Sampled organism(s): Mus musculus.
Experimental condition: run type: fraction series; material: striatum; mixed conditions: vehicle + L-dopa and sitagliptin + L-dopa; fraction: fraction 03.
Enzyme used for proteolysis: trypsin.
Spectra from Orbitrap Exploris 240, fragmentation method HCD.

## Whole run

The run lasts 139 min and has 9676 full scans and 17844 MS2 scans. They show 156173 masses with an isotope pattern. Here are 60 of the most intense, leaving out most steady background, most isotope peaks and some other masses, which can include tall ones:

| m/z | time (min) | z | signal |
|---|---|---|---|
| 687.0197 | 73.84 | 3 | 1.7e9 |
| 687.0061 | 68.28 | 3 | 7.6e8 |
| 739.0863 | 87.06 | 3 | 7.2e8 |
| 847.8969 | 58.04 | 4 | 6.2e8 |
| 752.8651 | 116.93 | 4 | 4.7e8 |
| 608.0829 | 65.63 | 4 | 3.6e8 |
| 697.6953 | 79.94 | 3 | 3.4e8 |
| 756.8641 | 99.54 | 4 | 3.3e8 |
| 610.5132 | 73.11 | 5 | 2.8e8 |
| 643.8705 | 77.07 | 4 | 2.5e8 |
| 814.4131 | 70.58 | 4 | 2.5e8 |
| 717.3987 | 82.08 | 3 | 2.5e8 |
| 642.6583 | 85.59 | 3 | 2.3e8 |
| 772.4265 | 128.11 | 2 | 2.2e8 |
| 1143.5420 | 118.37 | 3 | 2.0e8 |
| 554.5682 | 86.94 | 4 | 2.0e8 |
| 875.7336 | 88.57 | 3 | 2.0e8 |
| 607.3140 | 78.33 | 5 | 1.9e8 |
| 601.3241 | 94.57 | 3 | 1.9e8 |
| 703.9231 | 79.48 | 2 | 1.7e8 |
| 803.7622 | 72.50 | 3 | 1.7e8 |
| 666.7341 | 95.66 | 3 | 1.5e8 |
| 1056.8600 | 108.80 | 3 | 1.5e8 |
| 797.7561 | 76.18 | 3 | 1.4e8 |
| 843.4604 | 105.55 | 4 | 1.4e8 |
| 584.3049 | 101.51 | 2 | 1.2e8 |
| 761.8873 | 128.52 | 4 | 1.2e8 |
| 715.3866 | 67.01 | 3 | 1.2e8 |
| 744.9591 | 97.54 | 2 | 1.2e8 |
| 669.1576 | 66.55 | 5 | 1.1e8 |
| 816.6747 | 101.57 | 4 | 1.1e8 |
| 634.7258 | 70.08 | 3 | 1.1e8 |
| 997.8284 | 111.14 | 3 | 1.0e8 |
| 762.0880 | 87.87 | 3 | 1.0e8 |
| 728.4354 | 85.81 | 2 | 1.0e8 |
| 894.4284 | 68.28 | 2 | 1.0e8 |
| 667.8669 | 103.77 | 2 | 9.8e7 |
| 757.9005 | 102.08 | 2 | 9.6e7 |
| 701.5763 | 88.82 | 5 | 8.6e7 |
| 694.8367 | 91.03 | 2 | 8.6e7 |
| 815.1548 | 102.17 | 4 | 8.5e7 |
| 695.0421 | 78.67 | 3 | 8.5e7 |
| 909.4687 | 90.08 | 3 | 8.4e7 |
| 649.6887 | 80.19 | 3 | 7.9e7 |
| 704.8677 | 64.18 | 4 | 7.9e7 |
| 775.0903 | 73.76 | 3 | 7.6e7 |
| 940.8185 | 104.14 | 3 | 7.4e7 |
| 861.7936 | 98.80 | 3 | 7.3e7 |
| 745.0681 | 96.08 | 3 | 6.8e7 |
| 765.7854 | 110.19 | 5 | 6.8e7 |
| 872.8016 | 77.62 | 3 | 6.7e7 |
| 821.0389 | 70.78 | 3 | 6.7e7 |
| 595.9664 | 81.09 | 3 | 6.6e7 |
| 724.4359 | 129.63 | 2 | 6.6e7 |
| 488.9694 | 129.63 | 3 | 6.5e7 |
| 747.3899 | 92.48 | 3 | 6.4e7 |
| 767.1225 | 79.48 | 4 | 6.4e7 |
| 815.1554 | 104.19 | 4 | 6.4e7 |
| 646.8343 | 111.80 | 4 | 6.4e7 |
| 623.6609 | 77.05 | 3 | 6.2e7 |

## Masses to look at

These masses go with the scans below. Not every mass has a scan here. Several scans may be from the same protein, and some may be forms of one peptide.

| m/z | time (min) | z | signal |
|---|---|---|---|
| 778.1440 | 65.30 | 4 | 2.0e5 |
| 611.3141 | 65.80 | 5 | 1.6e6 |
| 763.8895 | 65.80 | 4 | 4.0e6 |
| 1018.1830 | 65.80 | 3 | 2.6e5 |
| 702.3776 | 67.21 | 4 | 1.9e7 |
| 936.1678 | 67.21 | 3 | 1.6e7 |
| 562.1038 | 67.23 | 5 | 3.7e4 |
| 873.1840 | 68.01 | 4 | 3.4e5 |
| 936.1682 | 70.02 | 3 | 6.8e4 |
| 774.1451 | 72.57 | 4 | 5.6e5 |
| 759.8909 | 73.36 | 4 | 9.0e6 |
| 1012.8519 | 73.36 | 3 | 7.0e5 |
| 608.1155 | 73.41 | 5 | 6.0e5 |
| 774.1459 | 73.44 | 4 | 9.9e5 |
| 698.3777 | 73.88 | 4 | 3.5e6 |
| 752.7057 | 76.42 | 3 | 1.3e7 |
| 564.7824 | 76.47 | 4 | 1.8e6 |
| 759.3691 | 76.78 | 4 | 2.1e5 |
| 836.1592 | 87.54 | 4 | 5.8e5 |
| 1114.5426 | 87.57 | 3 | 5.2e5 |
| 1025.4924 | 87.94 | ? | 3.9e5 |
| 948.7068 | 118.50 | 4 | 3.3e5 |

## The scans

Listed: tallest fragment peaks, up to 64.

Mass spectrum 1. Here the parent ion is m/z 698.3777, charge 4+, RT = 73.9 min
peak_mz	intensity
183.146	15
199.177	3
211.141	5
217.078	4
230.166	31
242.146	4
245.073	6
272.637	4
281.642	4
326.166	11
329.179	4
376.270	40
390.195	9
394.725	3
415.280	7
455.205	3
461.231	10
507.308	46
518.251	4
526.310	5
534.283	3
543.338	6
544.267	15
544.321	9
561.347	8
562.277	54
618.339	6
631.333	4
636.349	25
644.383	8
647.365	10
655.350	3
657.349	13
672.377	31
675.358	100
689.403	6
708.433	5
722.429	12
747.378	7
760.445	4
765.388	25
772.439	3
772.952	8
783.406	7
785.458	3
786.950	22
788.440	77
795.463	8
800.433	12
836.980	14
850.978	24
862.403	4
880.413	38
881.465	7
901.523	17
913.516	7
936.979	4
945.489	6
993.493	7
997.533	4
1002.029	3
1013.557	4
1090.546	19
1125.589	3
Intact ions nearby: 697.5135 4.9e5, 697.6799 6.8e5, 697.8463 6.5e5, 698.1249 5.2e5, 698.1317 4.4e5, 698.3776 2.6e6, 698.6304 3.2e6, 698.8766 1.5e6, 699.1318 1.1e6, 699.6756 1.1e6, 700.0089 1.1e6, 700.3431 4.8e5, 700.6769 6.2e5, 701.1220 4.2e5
Marked peaks: y1 = 376.270 | y2 = 507.308 | y3 = 636.349 | y4 = 765.388 | y5 = 880.413 | y6 = 993.493 | y7 = 1090.546 | y11²⁺ = 881.465 | y12²⁺ = 945.489 | y13²⁺ = 1002.029 | b1 = 390.195 | b2 = 461.231 | b3 = 562.277 | b4 = 675.358 | b5 = 788.440 | b6 = 901.523 | b9²⁺ = 722.429 | b10²⁺ = 786.950 | b11²⁺ = 850.978 | b14²⁺ = 1013.557 | y3-H2O = 618.339 | y4-H2O = 747.378 | y5-H2O = 862.403 | y12-NH3²⁺ = 936.979 | b3-H2O = 544.267 | b4-H2O = 657.349 | a3 = 534.283 | a4 = 647.365 | a5 = 760.445 | PL-CO internal = 183.146 | PL internal = 211.141 | DE-CO internal = 217.078 | LQ internal = 242.146 | DE internal = 245.073 | PLD internal = 326.166 | GK(tmt) internal = 415.280 | PLDE internal = 455.205 | GK(tmt)E-H2O internal = 526.310 | QGK(tmt) internal = 543.338 | GK(tmt)E internal = 544.321 | QGK(tmt)E internal = 672.377 | intact tag = 230.166
Candidates:
1. (tmt)-C(cam)ATILLQGK(tmt)EQPLDEEMK(tmt) | 0.99
From: Sodium/potassium-transporting ATPase subunit alpha-3 (Atp1a3, Q6PIC6)

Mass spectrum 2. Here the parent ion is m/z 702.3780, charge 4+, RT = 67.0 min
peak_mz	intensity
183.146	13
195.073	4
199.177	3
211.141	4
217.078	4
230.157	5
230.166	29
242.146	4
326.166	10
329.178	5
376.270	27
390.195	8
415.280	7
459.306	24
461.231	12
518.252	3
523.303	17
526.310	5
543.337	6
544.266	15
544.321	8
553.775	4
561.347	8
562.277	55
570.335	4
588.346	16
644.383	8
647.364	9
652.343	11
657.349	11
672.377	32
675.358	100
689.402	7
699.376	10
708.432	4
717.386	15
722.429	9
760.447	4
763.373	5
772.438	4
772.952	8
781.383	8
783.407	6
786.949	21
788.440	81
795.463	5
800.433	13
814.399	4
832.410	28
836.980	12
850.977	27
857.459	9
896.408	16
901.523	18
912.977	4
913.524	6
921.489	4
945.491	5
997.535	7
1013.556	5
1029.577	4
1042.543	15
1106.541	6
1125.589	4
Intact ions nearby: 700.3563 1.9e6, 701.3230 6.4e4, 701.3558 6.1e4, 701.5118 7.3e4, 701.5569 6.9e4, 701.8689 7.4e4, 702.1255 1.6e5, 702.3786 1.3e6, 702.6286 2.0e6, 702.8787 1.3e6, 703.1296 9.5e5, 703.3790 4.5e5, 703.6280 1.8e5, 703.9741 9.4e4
Against scan 1, this peptide measures about 16.00 Da heavier. Shared peaks include that scan's b4, b5, b6, b9²⁺, b10²⁺, b11²⁺, b14²⁺ and y1. Moved by the same mass: that scan's y2 to 523.303, y3 to 652.343, y4 to 781.383, y5 to 896.408, y7 to 1106.541.
Marked peaks: y1 = 376.270 | y2 = 523.303 | y3 = 652.343 | y4 = 781.383 | y5 = 896.408 | y7 = 1106.541 | y7²⁺ = 553.775 | b1 = 390.195 | b2 = 461.231 | b3 = 562.277 | b4 = 675.358 | b5 = 788.440 | b6 = 901.523 | b7 = 1029.577 | b9²⁺ = 722.429 | b10²⁺ = 786.949 | b11²⁺ = 850.977 | b14²⁺ = 1013.556 | y2-CH4SO = 459.306 | y3-CH4SO = 588.346 | y4-CH4SO = 717.386 | y4-H2O = 763.373 | y5-CH4SO = 832.410 | y6-CH4SO = 945.491 | y7-CH4SO = 1042.543 | b3-H2O = 544.266 | b4-H2O = 657.349 | a4 = 647.364 | a5 = 760.447 | PL-CO internal = 183.146 | PL internal = 211.141 | LQ internal = 242.146 | PLD internal = 326.166 | GK(tmt) internal = 415.280 | GK(tmt)E-H2O internal = 526.310 | QGK(tmt) internal = 543.337 | GK(tmt)E internal = 544.321 | QGK(tmt)E internal = 672.377 | intact tag = 230.166
Candidates:
1. (tmt)-C(cam)ATILLQGK(tmt)EQPLDEEM(ox)K(tmt) | 0.99
From: Sodium/potassium-transporting ATPase subunit alpha-3 (Atp1a3, Q6PIC6)

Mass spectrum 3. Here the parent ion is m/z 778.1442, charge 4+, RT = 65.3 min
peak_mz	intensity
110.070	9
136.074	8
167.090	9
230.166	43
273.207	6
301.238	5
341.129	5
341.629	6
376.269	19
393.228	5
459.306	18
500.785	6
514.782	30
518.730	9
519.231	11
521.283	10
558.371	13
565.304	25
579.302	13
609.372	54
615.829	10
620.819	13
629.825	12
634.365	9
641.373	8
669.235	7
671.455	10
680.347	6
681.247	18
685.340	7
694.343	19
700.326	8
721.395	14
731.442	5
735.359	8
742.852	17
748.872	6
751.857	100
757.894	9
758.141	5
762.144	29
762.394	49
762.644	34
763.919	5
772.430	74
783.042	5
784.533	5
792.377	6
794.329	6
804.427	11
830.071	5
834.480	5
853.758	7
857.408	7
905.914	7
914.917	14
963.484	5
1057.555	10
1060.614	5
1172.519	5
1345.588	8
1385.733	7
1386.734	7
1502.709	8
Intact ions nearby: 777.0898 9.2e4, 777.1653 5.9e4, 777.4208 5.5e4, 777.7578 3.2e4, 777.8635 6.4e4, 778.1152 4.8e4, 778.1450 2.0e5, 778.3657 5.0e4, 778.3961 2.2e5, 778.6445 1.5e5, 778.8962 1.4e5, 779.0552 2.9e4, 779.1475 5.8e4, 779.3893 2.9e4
Marked peaks: y1 = 376.269 | y8²⁺ = 641.373 | y11²⁺ = 804.427 | b1 = 393.228 | b2 = 521.283 | b3 = 634.365 | b4 = 721.395 | b5 = 834.480 | b6²⁺ = 514.782 | b7²⁺ = 579.302 | b8²⁺ = 629.825 | b9²⁺ = 694.343 | b10 = 1502.709 | b10²⁺ = 751.857 | b12²⁺ = 857.408 | b13²⁺ = 914.917 | b15³⁺ = 700.326 | b17³⁺ = 792.377 | b18³⁺ = 830.071 | y2-CH4SO = 459.306 | y3-CH4SO = 558.371 | y4-CH4SO = 671.455 | y5-CH4SO = 784.533 | y8-CH4SO²⁺ = 609.372 | y11-CH4SO²⁺ = 772.430 | b8-H2O²⁺ = 620.819 | b9-H2O²⁺ = 685.340 | b10-H2O²⁺ = 742.852 | b13-H2O²⁺ = 905.914 | precursor-CH4SO⁴⁺ = 762.144 | H immonium = 110.070 | Y immonium = 136.074 | intact tag = 230.166 | precursor-CH4SO⁴⁺ M+1 = 762.394 | precursor-CH4SO⁴⁺ M+2 = 762.644
Candidates:
1. (tmt)-YQLSIH(cam)ETEDPNDNRYLLVM(ox)K(tmt) | 0.90
From: Sodium/potassium-transporting ATPase subunit alpha-3 (Atp1a3, Q6PIC6)

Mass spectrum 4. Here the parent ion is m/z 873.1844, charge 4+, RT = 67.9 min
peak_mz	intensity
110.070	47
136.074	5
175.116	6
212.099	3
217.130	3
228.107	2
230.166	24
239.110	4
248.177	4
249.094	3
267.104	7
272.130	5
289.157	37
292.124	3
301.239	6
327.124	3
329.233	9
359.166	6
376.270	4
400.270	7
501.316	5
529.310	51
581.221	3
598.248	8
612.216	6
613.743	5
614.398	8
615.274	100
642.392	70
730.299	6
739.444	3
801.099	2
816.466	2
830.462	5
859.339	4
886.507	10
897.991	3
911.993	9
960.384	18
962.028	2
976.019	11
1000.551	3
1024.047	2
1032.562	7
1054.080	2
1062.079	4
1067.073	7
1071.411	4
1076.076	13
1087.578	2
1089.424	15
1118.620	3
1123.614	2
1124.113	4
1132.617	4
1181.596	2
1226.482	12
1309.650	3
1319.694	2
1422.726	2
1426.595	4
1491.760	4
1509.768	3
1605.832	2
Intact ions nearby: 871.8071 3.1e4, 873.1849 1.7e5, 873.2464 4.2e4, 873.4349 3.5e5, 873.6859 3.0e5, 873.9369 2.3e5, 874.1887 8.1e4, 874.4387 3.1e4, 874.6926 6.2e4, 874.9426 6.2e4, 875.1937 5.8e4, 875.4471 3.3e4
Marked peaks: y1 = 175.116 | y2 = 289.157 | y5 = 615.274 | y6 = 730.299 | y7 = 859.339 | y8 = 960.384 | y9 = 1089.424 | y10 = 1226.482 | y10²⁺ = 613.743 | y12 = 1426.595 | b1 = 329.233 | b2 = 400.270 | b3 = 529.310 | b4 = 642.392 | b5 = 739.444 | b6 = 886.507 | b7 = 1000.551 | b8 = 1087.578 | b11²⁺ = 830.462 | b12²⁺ = 911.993 | b13²⁺ = 976.019 | b14²⁺ = 1032.562 | b15²⁺ = 1076.076 | b16²⁺ = 1132.617 | b17³⁺ = 801.099 | y2-NH3 = 272.130 | y5-NH3 = 598.248 | y9-H2O = 1071.411 | b14-NH3²⁺ = 1024.047 | b15-H2O²⁺ = 1067.073 | b16-H2O²⁺ = 1123.614 | b16-NH3²⁺ = 1124.113 | a1 = 301.239 | a3 = 501.316 | a4 = 614.398 | PN internal = 212.099 | HE-CO internal = 239.110 | HE-H2O internal = 249.094 | HE internal = 267.104 | YQ internal = 292.124 | DPN internal = 327.124 | PFN internal = 359.166 | H immonium = 110.070 | Y immonium = 136.074 | intact tag = 230.166
Candidates:
1. (tmt)-VAEIPFNSTNK(tmt)YQLSIHETEDPNDNR | 0.99
From: Sodium/potassium-transporting ATPase subunit alpha-3 (Atp1a3, Q6PIC6)

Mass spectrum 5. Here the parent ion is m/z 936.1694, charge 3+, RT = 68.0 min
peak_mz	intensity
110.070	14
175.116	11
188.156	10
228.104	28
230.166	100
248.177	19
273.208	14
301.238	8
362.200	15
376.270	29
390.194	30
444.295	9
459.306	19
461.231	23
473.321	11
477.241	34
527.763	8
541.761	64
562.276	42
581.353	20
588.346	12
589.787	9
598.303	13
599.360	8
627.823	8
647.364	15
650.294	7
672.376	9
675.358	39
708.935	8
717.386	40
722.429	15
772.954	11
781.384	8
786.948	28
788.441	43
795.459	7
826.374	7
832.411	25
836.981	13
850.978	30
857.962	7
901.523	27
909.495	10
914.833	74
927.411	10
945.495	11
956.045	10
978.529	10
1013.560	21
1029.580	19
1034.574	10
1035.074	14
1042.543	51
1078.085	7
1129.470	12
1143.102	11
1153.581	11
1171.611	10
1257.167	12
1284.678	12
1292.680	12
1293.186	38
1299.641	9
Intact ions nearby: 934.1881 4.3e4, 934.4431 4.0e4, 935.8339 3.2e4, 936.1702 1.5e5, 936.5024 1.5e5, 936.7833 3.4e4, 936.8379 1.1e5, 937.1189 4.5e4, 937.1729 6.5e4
The same neutral mass as scan 2, at another charge. Shared peaks include that scan's b6, b7, b9²⁺, b10²⁺, b11²⁺, b14²⁺, y1 and y4.
Marked peaks: y1 = 376.270 | y4 = 781.384 | b1 = 390.194 | b2 = 461.231 | b3 = 562.276 | b4 = 675.358 | b5 = 788.441 | b6 = 901.523 | b7 = 1029.580 | b9²⁺ = 722.429 | b10²⁺ = 786.948 | b11²⁺ = 850.978 | b13²⁺ = 956.045 | b14²⁺ = 1013.560 | b15²⁺ = 1078.085 | y2-CH4SO = 459.306 | y3-CH4SO = 588.346 | y4-CH4SO = 717.386 | y5-CH4SO = 832.411 | y6-CH4SO = 945.495 | y7-CH4SO = 1042.543 | y9-CH4SO = 1299.641 | a1 = 362.200 | a4 = 647.364 | precursor-CH4SO³⁺ = 914.833 | QGK(tmt)E internal = 672.376 | intact tag = 230.166
Candidates:
1. (tmt)-C(cam)ATILLQGK(tmt)EQPLDEEM(ox)K(tmt) | 0.99
From: Sodium/potassium-transporting ATPase subunit alpha-3 (Atp1a3, Q6PIC6)

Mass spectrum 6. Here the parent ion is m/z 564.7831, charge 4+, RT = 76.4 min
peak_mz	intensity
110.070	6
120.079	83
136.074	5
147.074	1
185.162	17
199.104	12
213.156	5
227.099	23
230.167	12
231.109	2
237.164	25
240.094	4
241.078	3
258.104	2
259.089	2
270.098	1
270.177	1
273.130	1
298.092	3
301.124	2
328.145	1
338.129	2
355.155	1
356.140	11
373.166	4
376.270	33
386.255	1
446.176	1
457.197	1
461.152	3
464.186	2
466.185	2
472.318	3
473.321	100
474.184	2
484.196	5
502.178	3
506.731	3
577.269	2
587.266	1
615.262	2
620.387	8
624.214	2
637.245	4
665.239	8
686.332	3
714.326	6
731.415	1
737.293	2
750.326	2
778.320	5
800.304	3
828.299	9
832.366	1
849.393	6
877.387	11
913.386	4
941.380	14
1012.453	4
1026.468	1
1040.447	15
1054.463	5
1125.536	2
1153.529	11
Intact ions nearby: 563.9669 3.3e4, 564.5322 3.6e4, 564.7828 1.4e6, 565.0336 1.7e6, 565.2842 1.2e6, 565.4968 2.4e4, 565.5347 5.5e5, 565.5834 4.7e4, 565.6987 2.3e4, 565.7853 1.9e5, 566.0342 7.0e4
Marked peaks: y1 = 376.270 | y2 = 473.321 | y2²⁺ = 237.164 | y3 = 620.387 | b2 = 213.156 | b3 = 270.177 | b6 = 714.326 | b7 = 877.387 | b8 = 1040.447 | b9 = 1153.529 | b9²⁺ = 577.269 | y4-NH3 = 731.415 | a2 = 185.162 | a6 = 686.332 | a7 = 849.393 | a8 = 1012.453 | a9 = 1125.536 | PE-CO internal = 199.104 | PE internal = 227.099 | EQ-H2O internal = 240.094 | EE-H2O internal = 241.078 | EQ internal = 258.104 | EE internal = 259.089 | C(cam)H-CO internal = 270.098 | HY-CO internal = 273.130 | C(cam)H internal = 298.092 | HY internal = 301.124 | PEE-H2O internal = 338.129 | PEE internal = 356.140 | C(cam)HY internal = 461.152 | HYY internal = 464.186 | PEEQ internal = 484.196 | GFC(cam)H internal = 502.178 | C(cam)HYY internal = 624.214 | H immonium = 110.070 | F immonium = 120.079 | Y immonium = 136.074 | intact tag = 230.167
Candidates:
1. VLGFC(cam)HYYLPEEQFPK(tmt) | 0.99
From: Sodium/potassium-transporting ATPase subunit alpha-3 (Atp1a3, Q6PIC6)

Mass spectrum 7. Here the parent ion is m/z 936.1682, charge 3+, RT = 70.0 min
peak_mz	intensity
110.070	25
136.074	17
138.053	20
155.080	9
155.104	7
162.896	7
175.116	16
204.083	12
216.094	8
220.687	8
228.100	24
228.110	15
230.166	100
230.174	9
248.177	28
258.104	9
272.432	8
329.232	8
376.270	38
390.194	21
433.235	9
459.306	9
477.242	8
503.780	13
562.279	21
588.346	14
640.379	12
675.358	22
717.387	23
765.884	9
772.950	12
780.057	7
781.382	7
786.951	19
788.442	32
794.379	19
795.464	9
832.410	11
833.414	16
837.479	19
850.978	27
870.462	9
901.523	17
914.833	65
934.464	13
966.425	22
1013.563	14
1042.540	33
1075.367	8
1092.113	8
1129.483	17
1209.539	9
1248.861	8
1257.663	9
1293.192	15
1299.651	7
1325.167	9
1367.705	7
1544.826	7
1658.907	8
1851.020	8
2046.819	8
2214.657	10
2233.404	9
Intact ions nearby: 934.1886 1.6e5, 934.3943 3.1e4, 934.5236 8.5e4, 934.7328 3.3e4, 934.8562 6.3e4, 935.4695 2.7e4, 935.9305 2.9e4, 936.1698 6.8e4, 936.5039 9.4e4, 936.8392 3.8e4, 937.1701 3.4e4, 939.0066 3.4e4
Same neutral mass as scan 2, at another charge, but 3 min later. The peaks in common include that scan's b4, b5, b6, b10²⁺, b11²⁺, b14²⁺, y1 and y4.
Marked peaks: y1 = 376.270 | y4 = 781.382 | b1 = 390.194 | b3 = 562.279 | b4 = 675.358 | b5 = 788.442 | b6 = 901.523 | b10²⁺ = 786.951 | b11²⁺ = 850.978 | b14²⁺ = 1013.563 | y2-CH4SO = 459.306 | y3-CH4SO = 588.346 | y4-CH4SO = 717.387 | y5-CH4SO = 832.410 | y7-CH4SO = 1042.540 | y9-CH4SO = 1299.651 | a2 = 433.235 | precursor-CH4SO³⁺ = 914.833 | intact tag = 230.166
Candidates:
1. (tmt)-C(cam)ATILLQGK(tmt)EQPLDEEM(ox)K(tmt) | 0.99
From: Sodium/potassium-transporting ATPase subunit alpha-3 (Atp1a3, Q6PIC6)

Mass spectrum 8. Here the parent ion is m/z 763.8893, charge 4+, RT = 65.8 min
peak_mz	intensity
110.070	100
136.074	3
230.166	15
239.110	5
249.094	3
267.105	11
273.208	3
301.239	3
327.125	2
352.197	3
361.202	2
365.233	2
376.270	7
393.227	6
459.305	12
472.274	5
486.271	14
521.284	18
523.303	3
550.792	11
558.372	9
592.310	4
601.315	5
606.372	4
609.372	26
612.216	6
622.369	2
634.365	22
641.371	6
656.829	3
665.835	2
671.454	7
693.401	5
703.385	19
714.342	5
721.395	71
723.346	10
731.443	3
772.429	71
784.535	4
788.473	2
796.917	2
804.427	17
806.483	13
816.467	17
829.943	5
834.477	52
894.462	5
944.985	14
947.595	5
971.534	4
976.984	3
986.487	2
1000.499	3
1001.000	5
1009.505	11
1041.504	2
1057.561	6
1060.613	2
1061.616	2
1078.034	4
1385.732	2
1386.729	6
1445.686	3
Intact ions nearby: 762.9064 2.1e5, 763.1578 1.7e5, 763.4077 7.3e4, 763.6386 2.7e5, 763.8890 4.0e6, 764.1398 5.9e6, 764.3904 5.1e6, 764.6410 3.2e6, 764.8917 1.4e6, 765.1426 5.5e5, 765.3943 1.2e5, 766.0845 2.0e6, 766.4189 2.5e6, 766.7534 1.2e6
Relative to scan 3, this peptide measures about 57.02 Da lighter. Shared peaks include that scan's b1, b2, b3, b4, b5, y1, y8²⁺ and y11²⁺. Shifted by that mass, divided by the ion's charge: scan 3's b6²⁺ to 486.271, b7²⁺ to 550.792, b8²⁺ to 601.315, b9²⁺ to 665.835, b10 to 1445.686.
Marked peaks: y1 = 376.270 | y2 = 523.303 | y3 = 622.369 | y8²⁺ = 641.371 | y11²⁺ = 804.427 | y14²⁺ = 976.984 | y15²⁺ = 1041.504 | b1 = 393.227 | b2 = 521.284 | b3 = 634.365 | b4 = 721.395 | b5 = 834.477 | b6 = 971.534 | b6²⁺ = 486.271 | b7²⁺ = 550.792 | b8²⁺ = 601.315 | b9²⁺ = 665.835 | b10 = 1445.686 | b10²⁺ = 723.346 | y2-CH4SO = 459.305 | y3-CH4SO = 558.372 | y4-CH4SO = 671.454 | y5-CH4SO = 784.535 | y6-CH4SO = 947.595 | y8-CH4SO²⁺ = 609.372 | y11-CH4SO²⁺ = 772.429 | y14-CH4SO²⁺ = 944.985 | y15-CH4SO²⁺ = 1009.505 | b4-H2O = 703.385 | b5-H2O = 816.467 | b8-H2O²⁺ = 592.310 | b9-H2O²⁺ = 656.829 | b10-H2O²⁺ = 714.342 | a1 = 365.233 | a3 = 606.372 | a4 = 693.401 | a5 = 806.483 | HE-CO internal = 239.110 | HE-H2O internal = 249.094 | HE internal = 267.105 | DPN internal = 327.125 | H immonium = 110.070 | Y immonium = 136.074 | intact tag = 230.166
Candidates:
1. (tmt)-YQLSIHETEDPNDNRYLLVM(ox)K(tmt) | 0.99
From: Sodium/potassium-transporting ATPase subunit alpha-3 (Atp1a3, Q6PIC6)

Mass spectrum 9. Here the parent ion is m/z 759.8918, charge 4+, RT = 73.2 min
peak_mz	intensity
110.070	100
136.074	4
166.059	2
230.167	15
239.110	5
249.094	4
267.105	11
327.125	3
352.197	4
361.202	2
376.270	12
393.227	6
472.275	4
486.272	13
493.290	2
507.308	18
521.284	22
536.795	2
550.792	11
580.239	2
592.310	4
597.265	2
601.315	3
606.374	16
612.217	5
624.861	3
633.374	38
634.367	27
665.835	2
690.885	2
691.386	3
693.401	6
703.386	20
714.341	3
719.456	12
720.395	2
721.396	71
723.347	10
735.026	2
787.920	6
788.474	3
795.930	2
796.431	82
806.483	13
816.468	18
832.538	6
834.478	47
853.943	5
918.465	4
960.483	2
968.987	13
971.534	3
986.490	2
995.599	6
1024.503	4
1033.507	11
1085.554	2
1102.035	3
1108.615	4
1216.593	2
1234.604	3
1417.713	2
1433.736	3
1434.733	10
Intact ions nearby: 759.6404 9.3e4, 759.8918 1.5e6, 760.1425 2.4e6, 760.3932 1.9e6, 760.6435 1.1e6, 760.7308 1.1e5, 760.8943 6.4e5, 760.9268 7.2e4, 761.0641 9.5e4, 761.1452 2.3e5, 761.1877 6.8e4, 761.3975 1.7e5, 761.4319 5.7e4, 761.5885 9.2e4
Relative to scan 8, this peptide measures about 15.99 Da lighter. Shared peaks include scan 8's b5, b6, b6²⁺, b7²⁺, b8²⁺, b9²⁺, b10²⁺ and y1. Shifted by that mass, divided by the ion's charge: scan 8's y2 to 507.308, y3 to 606.374, y8²⁺ to 633.374, y11²⁺ to 796.431, y14²⁺ to 968.987.
Marked peaks: y1 = 376.270 | y2 = 507.308 | y3 = 606.374 | y4 = 719.456 | y5 = 832.538 | y6 = 995.599 | y8²⁺ = 633.374 | y9²⁺ = 690.885 | y11²⁺ = 796.431 | y12²⁺ = 853.943 | y13²⁺ = 918.465 | y14²⁺ = 968.987 | y15²⁺ = 1033.507 | y16²⁺ = 1102.035 | y16³⁺ = 735.026 | b1 = 393.227 | b2 = 521.284 | b3 = 634.367 | b4 = 721.396 | b5 = 834.478 | b6 = 971.534 | b6²⁺ = 486.272 | b7²⁺ = 550.792 | b8²⁺ = 601.315 | b9²⁺ = 665.835 | b10²⁺ = 723.347 | y8-NH3²⁺ = 624.861 | y11-NH3²⁺ = 787.920 | y14-NH3²⁺ = 960.483 | y15-H2O²⁺ = 1024.503 | b4-H2O = 703.386 | b5-H2O = 816.468 | b8-H2O²⁺ = 592.310 | b10-H2O²⁺ = 714.341 | a2 = 493.290 | a4 = 693.401 | a5 = 806.483 | HE-CO internal = 239.110 | HE-H2O internal = 249.094 | HE internal = 267.105 | DPN internal = 327.125 | PNDNR internal = 597.265 | H immonium = 110.070 | Y immonium = 136.074 | intact tag = 230.167 | y9²⁺ M+1 = 691.386
Candidates:
1. (tmt)-YQLSIHETEDPNDNRYLLVMK(tmt) | 0.99
From: Sodium/potassium-transporting ATPase subunit alpha-3 (Atp1a3, Q6PIC6)

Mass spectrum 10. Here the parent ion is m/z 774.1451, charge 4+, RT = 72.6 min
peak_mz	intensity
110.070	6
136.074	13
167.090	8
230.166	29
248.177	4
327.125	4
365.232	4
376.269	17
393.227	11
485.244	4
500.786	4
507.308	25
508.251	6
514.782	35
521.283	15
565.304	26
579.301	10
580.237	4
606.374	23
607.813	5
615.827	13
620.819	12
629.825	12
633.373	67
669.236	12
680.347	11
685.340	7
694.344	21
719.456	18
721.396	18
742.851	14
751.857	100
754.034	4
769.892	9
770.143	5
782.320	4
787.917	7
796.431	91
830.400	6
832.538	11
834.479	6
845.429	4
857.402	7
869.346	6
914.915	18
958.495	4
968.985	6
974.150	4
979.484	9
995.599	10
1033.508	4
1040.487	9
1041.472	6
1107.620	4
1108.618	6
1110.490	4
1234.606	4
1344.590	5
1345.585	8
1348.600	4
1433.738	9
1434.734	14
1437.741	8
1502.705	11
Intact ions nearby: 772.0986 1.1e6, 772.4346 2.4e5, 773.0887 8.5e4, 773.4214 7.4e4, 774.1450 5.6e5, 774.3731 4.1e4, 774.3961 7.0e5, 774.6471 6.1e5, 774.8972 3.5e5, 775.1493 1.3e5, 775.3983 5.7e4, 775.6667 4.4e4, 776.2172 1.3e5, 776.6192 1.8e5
Relative to scan 9, the neutral mass is about 57.01 Da heavier. Shared peaks include scan 9's y3, y4, y5, y6, y8²⁺, y11²⁺, y14²⁺ and y15²⁺. Moved by the same mass, divided by the ion's charge: that scan's b6²⁺ to 514.782, b7²⁺ to 579.301, b8²⁺ to 629.825, b9²⁺ to 694.344, b10²⁺ to 751.857.
Marked peaks: y1 = 376.269 | y2 = 507.308 | y3 = 606.374 | y4 = 719.456 | y5 = 832.538 | y6 = 995.599 | y8²⁺ = 633.373 | y11²⁺ = 796.431 | y14²⁺ = 968.985 | y15²⁺ = 1033.508 | y16³⁺ = 754.034 | b1 = 393.227 | b2 = 521.283 | b4 = 721.396 | b5 = 834.479 | b6²⁺ = 514.782 | b7²⁺ = 579.301 | b8²⁺ = 629.825 | b9²⁺ = 694.344 | b10 = 1502.705 | b10²⁺ = 751.857 | b12²⁺ = 857.402 | b13²⁺ = 914.915 | y11-NH3²⁺ = 787.917 | y12-NH3²⁺ = 845.429 | b8-H2O²⁺ = 620.819 | b9-H2O²⁺ = 685.340 | b10-H2O²⁺ = 742.851 | b15-NH3²⁺ = 1041.472 | a1 = 365.232 | precursor-NH3⁴⁺ = 769.892 | DPN internal = 327.125 | H immonium = 110.070 | Y immonium = 136.074 | intact tag = 230.166 | precursor-NH3⁴⁺ M+1 = 770.143
Candidates:
1. (tmt)-YQLSIH(cam)ETEDPNDNRYLLVMK(tmt) | 0.90
From: Sodium/potassium-transporting ATPase subunit alpha-3 (Atp1a3, Q6PIC6)

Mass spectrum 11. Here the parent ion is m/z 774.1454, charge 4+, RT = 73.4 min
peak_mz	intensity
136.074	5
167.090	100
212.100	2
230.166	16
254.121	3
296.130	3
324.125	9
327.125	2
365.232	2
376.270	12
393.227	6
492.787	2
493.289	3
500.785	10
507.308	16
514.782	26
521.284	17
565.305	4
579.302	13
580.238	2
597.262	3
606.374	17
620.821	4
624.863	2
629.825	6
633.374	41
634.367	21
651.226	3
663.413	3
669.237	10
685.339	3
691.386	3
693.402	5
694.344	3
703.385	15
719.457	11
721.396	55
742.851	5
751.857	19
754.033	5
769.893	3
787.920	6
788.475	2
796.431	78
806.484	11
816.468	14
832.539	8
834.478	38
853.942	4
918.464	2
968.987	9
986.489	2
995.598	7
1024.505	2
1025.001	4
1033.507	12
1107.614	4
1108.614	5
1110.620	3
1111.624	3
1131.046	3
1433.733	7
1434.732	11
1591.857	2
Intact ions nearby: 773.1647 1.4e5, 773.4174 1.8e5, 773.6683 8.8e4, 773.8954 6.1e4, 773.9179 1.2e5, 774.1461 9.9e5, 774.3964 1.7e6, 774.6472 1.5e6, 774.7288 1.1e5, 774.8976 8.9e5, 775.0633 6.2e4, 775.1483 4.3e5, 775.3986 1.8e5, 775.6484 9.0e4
Same precursor as scan 10. Shared peaks include scan 10's y4, y5, y6, y8²⁺, y11²⁺, y14²⁺, y15²⁺ and y16³⁺.
Marked peaks: y1 = 376.270 | y2 = 507.308 | y3 = 606.374 | y4 = 719.457 | y5 = 832.539 | y6 = 995.598 | y8²⁺ = 633.374 | y11 = 1591.857 | y11²⁺ = 796.431 | y12²⁺ = 853.942 | y13²⁺ = 918.464 | y14²⁺ = 968.987 | y15²⁺ = 1033.507 | y16³⁺ = 754.033 | b1 = 393.227 | b2 = 521.284 | b3 = 634.367 | b4 = 721.396 | b5 = 834.478 | b6²⁺ = 514.782 | b7²⁺ = 579.302 | b8²⁺ = 629.825 | b9²⁺ = 694.344 | b10²⁺ = 751.857 | y8-NH3²⁺ = 624.863 | y11-NH3²⁺ = 787.920 | y15-H2O²⁺ = 1024.505 | y15-NH3²⁺ = 1025.001 | b4-H2O = 703.385 | b5-H2O = 816.468 | b8-H2O²⁺ = 620.821 | b9-H2O²⁺ = 685.339 | b10-H2O²⁺ = 742.851 | a1 = 365.232 | a2 = 493.289 | a4 = 693.402 | a5 = 806.484 | precursor-NH3⁴⁺ = 769.893 | PN internal = 212.100 | H(cam)E-CO internal = 296.130 | H(cam)E internal = 324.125 | DPN internal = 327.125 | PNDNR internal = 597.262 | Y immonium = 136.074 | intact tag = 230.166
Candidates:
1. (tmt)-YQLSIH(cam)ETEDPNDNRYLLVMK(tmt) | 0.90
From: Sodium/potassium-transporting ATPase subunit alpha-3 (Atp1a3, Q6PIC6)

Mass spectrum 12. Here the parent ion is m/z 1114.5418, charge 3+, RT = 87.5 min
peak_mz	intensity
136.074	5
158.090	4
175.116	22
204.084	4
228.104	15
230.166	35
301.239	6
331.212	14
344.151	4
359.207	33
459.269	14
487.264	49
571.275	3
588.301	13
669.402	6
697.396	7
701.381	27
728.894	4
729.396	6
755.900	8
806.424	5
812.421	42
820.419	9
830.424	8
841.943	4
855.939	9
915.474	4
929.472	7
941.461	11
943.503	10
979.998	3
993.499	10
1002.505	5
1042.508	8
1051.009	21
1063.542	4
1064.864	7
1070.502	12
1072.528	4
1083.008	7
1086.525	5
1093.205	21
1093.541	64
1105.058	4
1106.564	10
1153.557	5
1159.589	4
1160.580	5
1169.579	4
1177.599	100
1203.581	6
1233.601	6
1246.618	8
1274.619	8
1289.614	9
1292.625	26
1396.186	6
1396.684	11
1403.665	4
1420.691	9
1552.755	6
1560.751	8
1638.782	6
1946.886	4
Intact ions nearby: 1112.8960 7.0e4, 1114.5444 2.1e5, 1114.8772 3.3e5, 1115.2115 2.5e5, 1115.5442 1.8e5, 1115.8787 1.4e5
Marked peaks: y1 = 175.116 | y6 = 588.301 | y7 = 701.381 | y8 = 830.424 | y9 = 943.503 | y10 = 1106.564 | y11 = 1177.599 | y12 = 1292.625 | y13 = 1420.691 | y15 = 1638.782 | b1 = 359.207 | b2 = 487.264 | b4 = 697.396 | b5 = 812.421 | b6 = 941.461 | b7 = 1070.502 | b14²⁺ = 1083.008 | y1-NH3 = 158.090 | y3-NH3 = 344.151 | y6-NH3 = 571.275 | y11-H2O = 1159.589 | y11-NH3 = 1160.580 | y12-H2O = 1274.619 | y13-NH3 = 1403.665 | a1 = 331.212 | a2 = 459.269 | a4 = 669.402 | a7 = 1042.508 | precursor-CH4SO³⁺ = 1093.205 | Y immonium = 136.074 | intact tag = 230.166 | precursor-CH4SO³⁺ M+1 = 1093.541
Candidates:
1. (tmt)-EQPLDEEM(ox)K(tmt)EAFQN(deam)AYLELGGLGER | 0.99
From: Sodium/potassium-transporting ATPase subunit alpha-3 (Atp1a3, Q6PIC6)

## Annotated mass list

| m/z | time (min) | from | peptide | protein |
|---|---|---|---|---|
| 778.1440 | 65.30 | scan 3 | (tmt)-YQLSIH(cam)ETEDPNDNRYLLVM(ox)K(tmt) | Atp1a3 |
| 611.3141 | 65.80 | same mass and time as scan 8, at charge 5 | (tmt)-YQLSIHETEDPNDNRYLLVM(ox)K(tmt) | Atp1a3 |
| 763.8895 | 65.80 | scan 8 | (tmt)-YQLSIHETEDPNDNRYLLVM(ox)K(tmt) | Atp1a3 |
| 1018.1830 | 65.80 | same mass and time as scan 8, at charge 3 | (tmt)-YQLSIHETEDPNDNRYLLVM(ox)K(tmt) | Atp1a3 |
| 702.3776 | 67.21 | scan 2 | (tmt)-C(cam)ATILLQGK(tmt)EQPLDEEM(ox)K(tmt) | Atp1a3 |
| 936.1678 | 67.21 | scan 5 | (tmt)-C(cam)ATILLQGK(tmt)EQPLDEEM(ox)K(tmt) | Atp1a3 |
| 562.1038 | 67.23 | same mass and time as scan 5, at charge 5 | (tmt)-C(cam)ATILLQGK(tmt)EQPLDEEM(ox)K(tmt) | Atp1a3 |
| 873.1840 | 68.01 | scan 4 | (tmt)-VAEIPFNSTNK(tmt)YQLSIHETEDPNDNR | Atp1a3 |
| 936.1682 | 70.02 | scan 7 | (tmt)-C(cam)ATILLQGK(tmt)EQPLDEEM(ox)K(tmt) | Atp1a3 |
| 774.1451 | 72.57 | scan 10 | (tmt)-YQLSIH(cam)ETEDPNDNRYLLVMK(tmt) | Atp1a3 |
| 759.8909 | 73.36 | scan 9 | (tmt)-YQLSIHETEDPNDNRYLLVMK(tmt) | Atp1a3 |
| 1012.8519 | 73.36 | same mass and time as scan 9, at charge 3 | (tmt)-YQLSIHETEDPNDNRYLLVMK(tmt) | Atp1a3 |
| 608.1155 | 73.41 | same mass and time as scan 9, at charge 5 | (tmt)-YQLSIHETEDPNDNRYLLVMK(tmt) | Atp1a3 |
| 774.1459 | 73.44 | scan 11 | (tmt)-YQLSIH(cam)ETEDPNDNRYLLVMK(tmt) | Atp1a3 |
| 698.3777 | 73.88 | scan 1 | (tmt)-C(cam)ATILLQGK(tmt)EQPLDEEMK(tmt) | Atp1a3 |
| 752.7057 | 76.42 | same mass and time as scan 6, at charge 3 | VLGFC(cam)HYYLPEEQFPK(tmt) | Atp1a3 |
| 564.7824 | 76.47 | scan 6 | VLGFC(cam)HYYLPEEQFPK(tmt) | Atp1a3 |
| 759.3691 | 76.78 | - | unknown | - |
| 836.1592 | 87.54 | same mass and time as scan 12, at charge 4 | (tmt)-EQPLDEEM(ox)K(tmt)EAFQN(deam)AYLELGGLGER | Atp1a3 |
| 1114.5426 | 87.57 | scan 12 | (tmt)-EQPLDEEM(ox)K(tmt)EAFQN(deam)AYLELGGLGER | Atp1a3 |
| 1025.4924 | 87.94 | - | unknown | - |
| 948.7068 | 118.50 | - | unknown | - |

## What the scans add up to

- Scans 1, 2, 3, 4, 5, 6, 7, 8, 9, 10, 11 and 12: 5 peptides of Sodium/potassium-transporting ATPase subunit alpha-3 (Atp1a3, Q6PIC6). These scans cover residues 467-498 and 508-557 of its 1013 residues.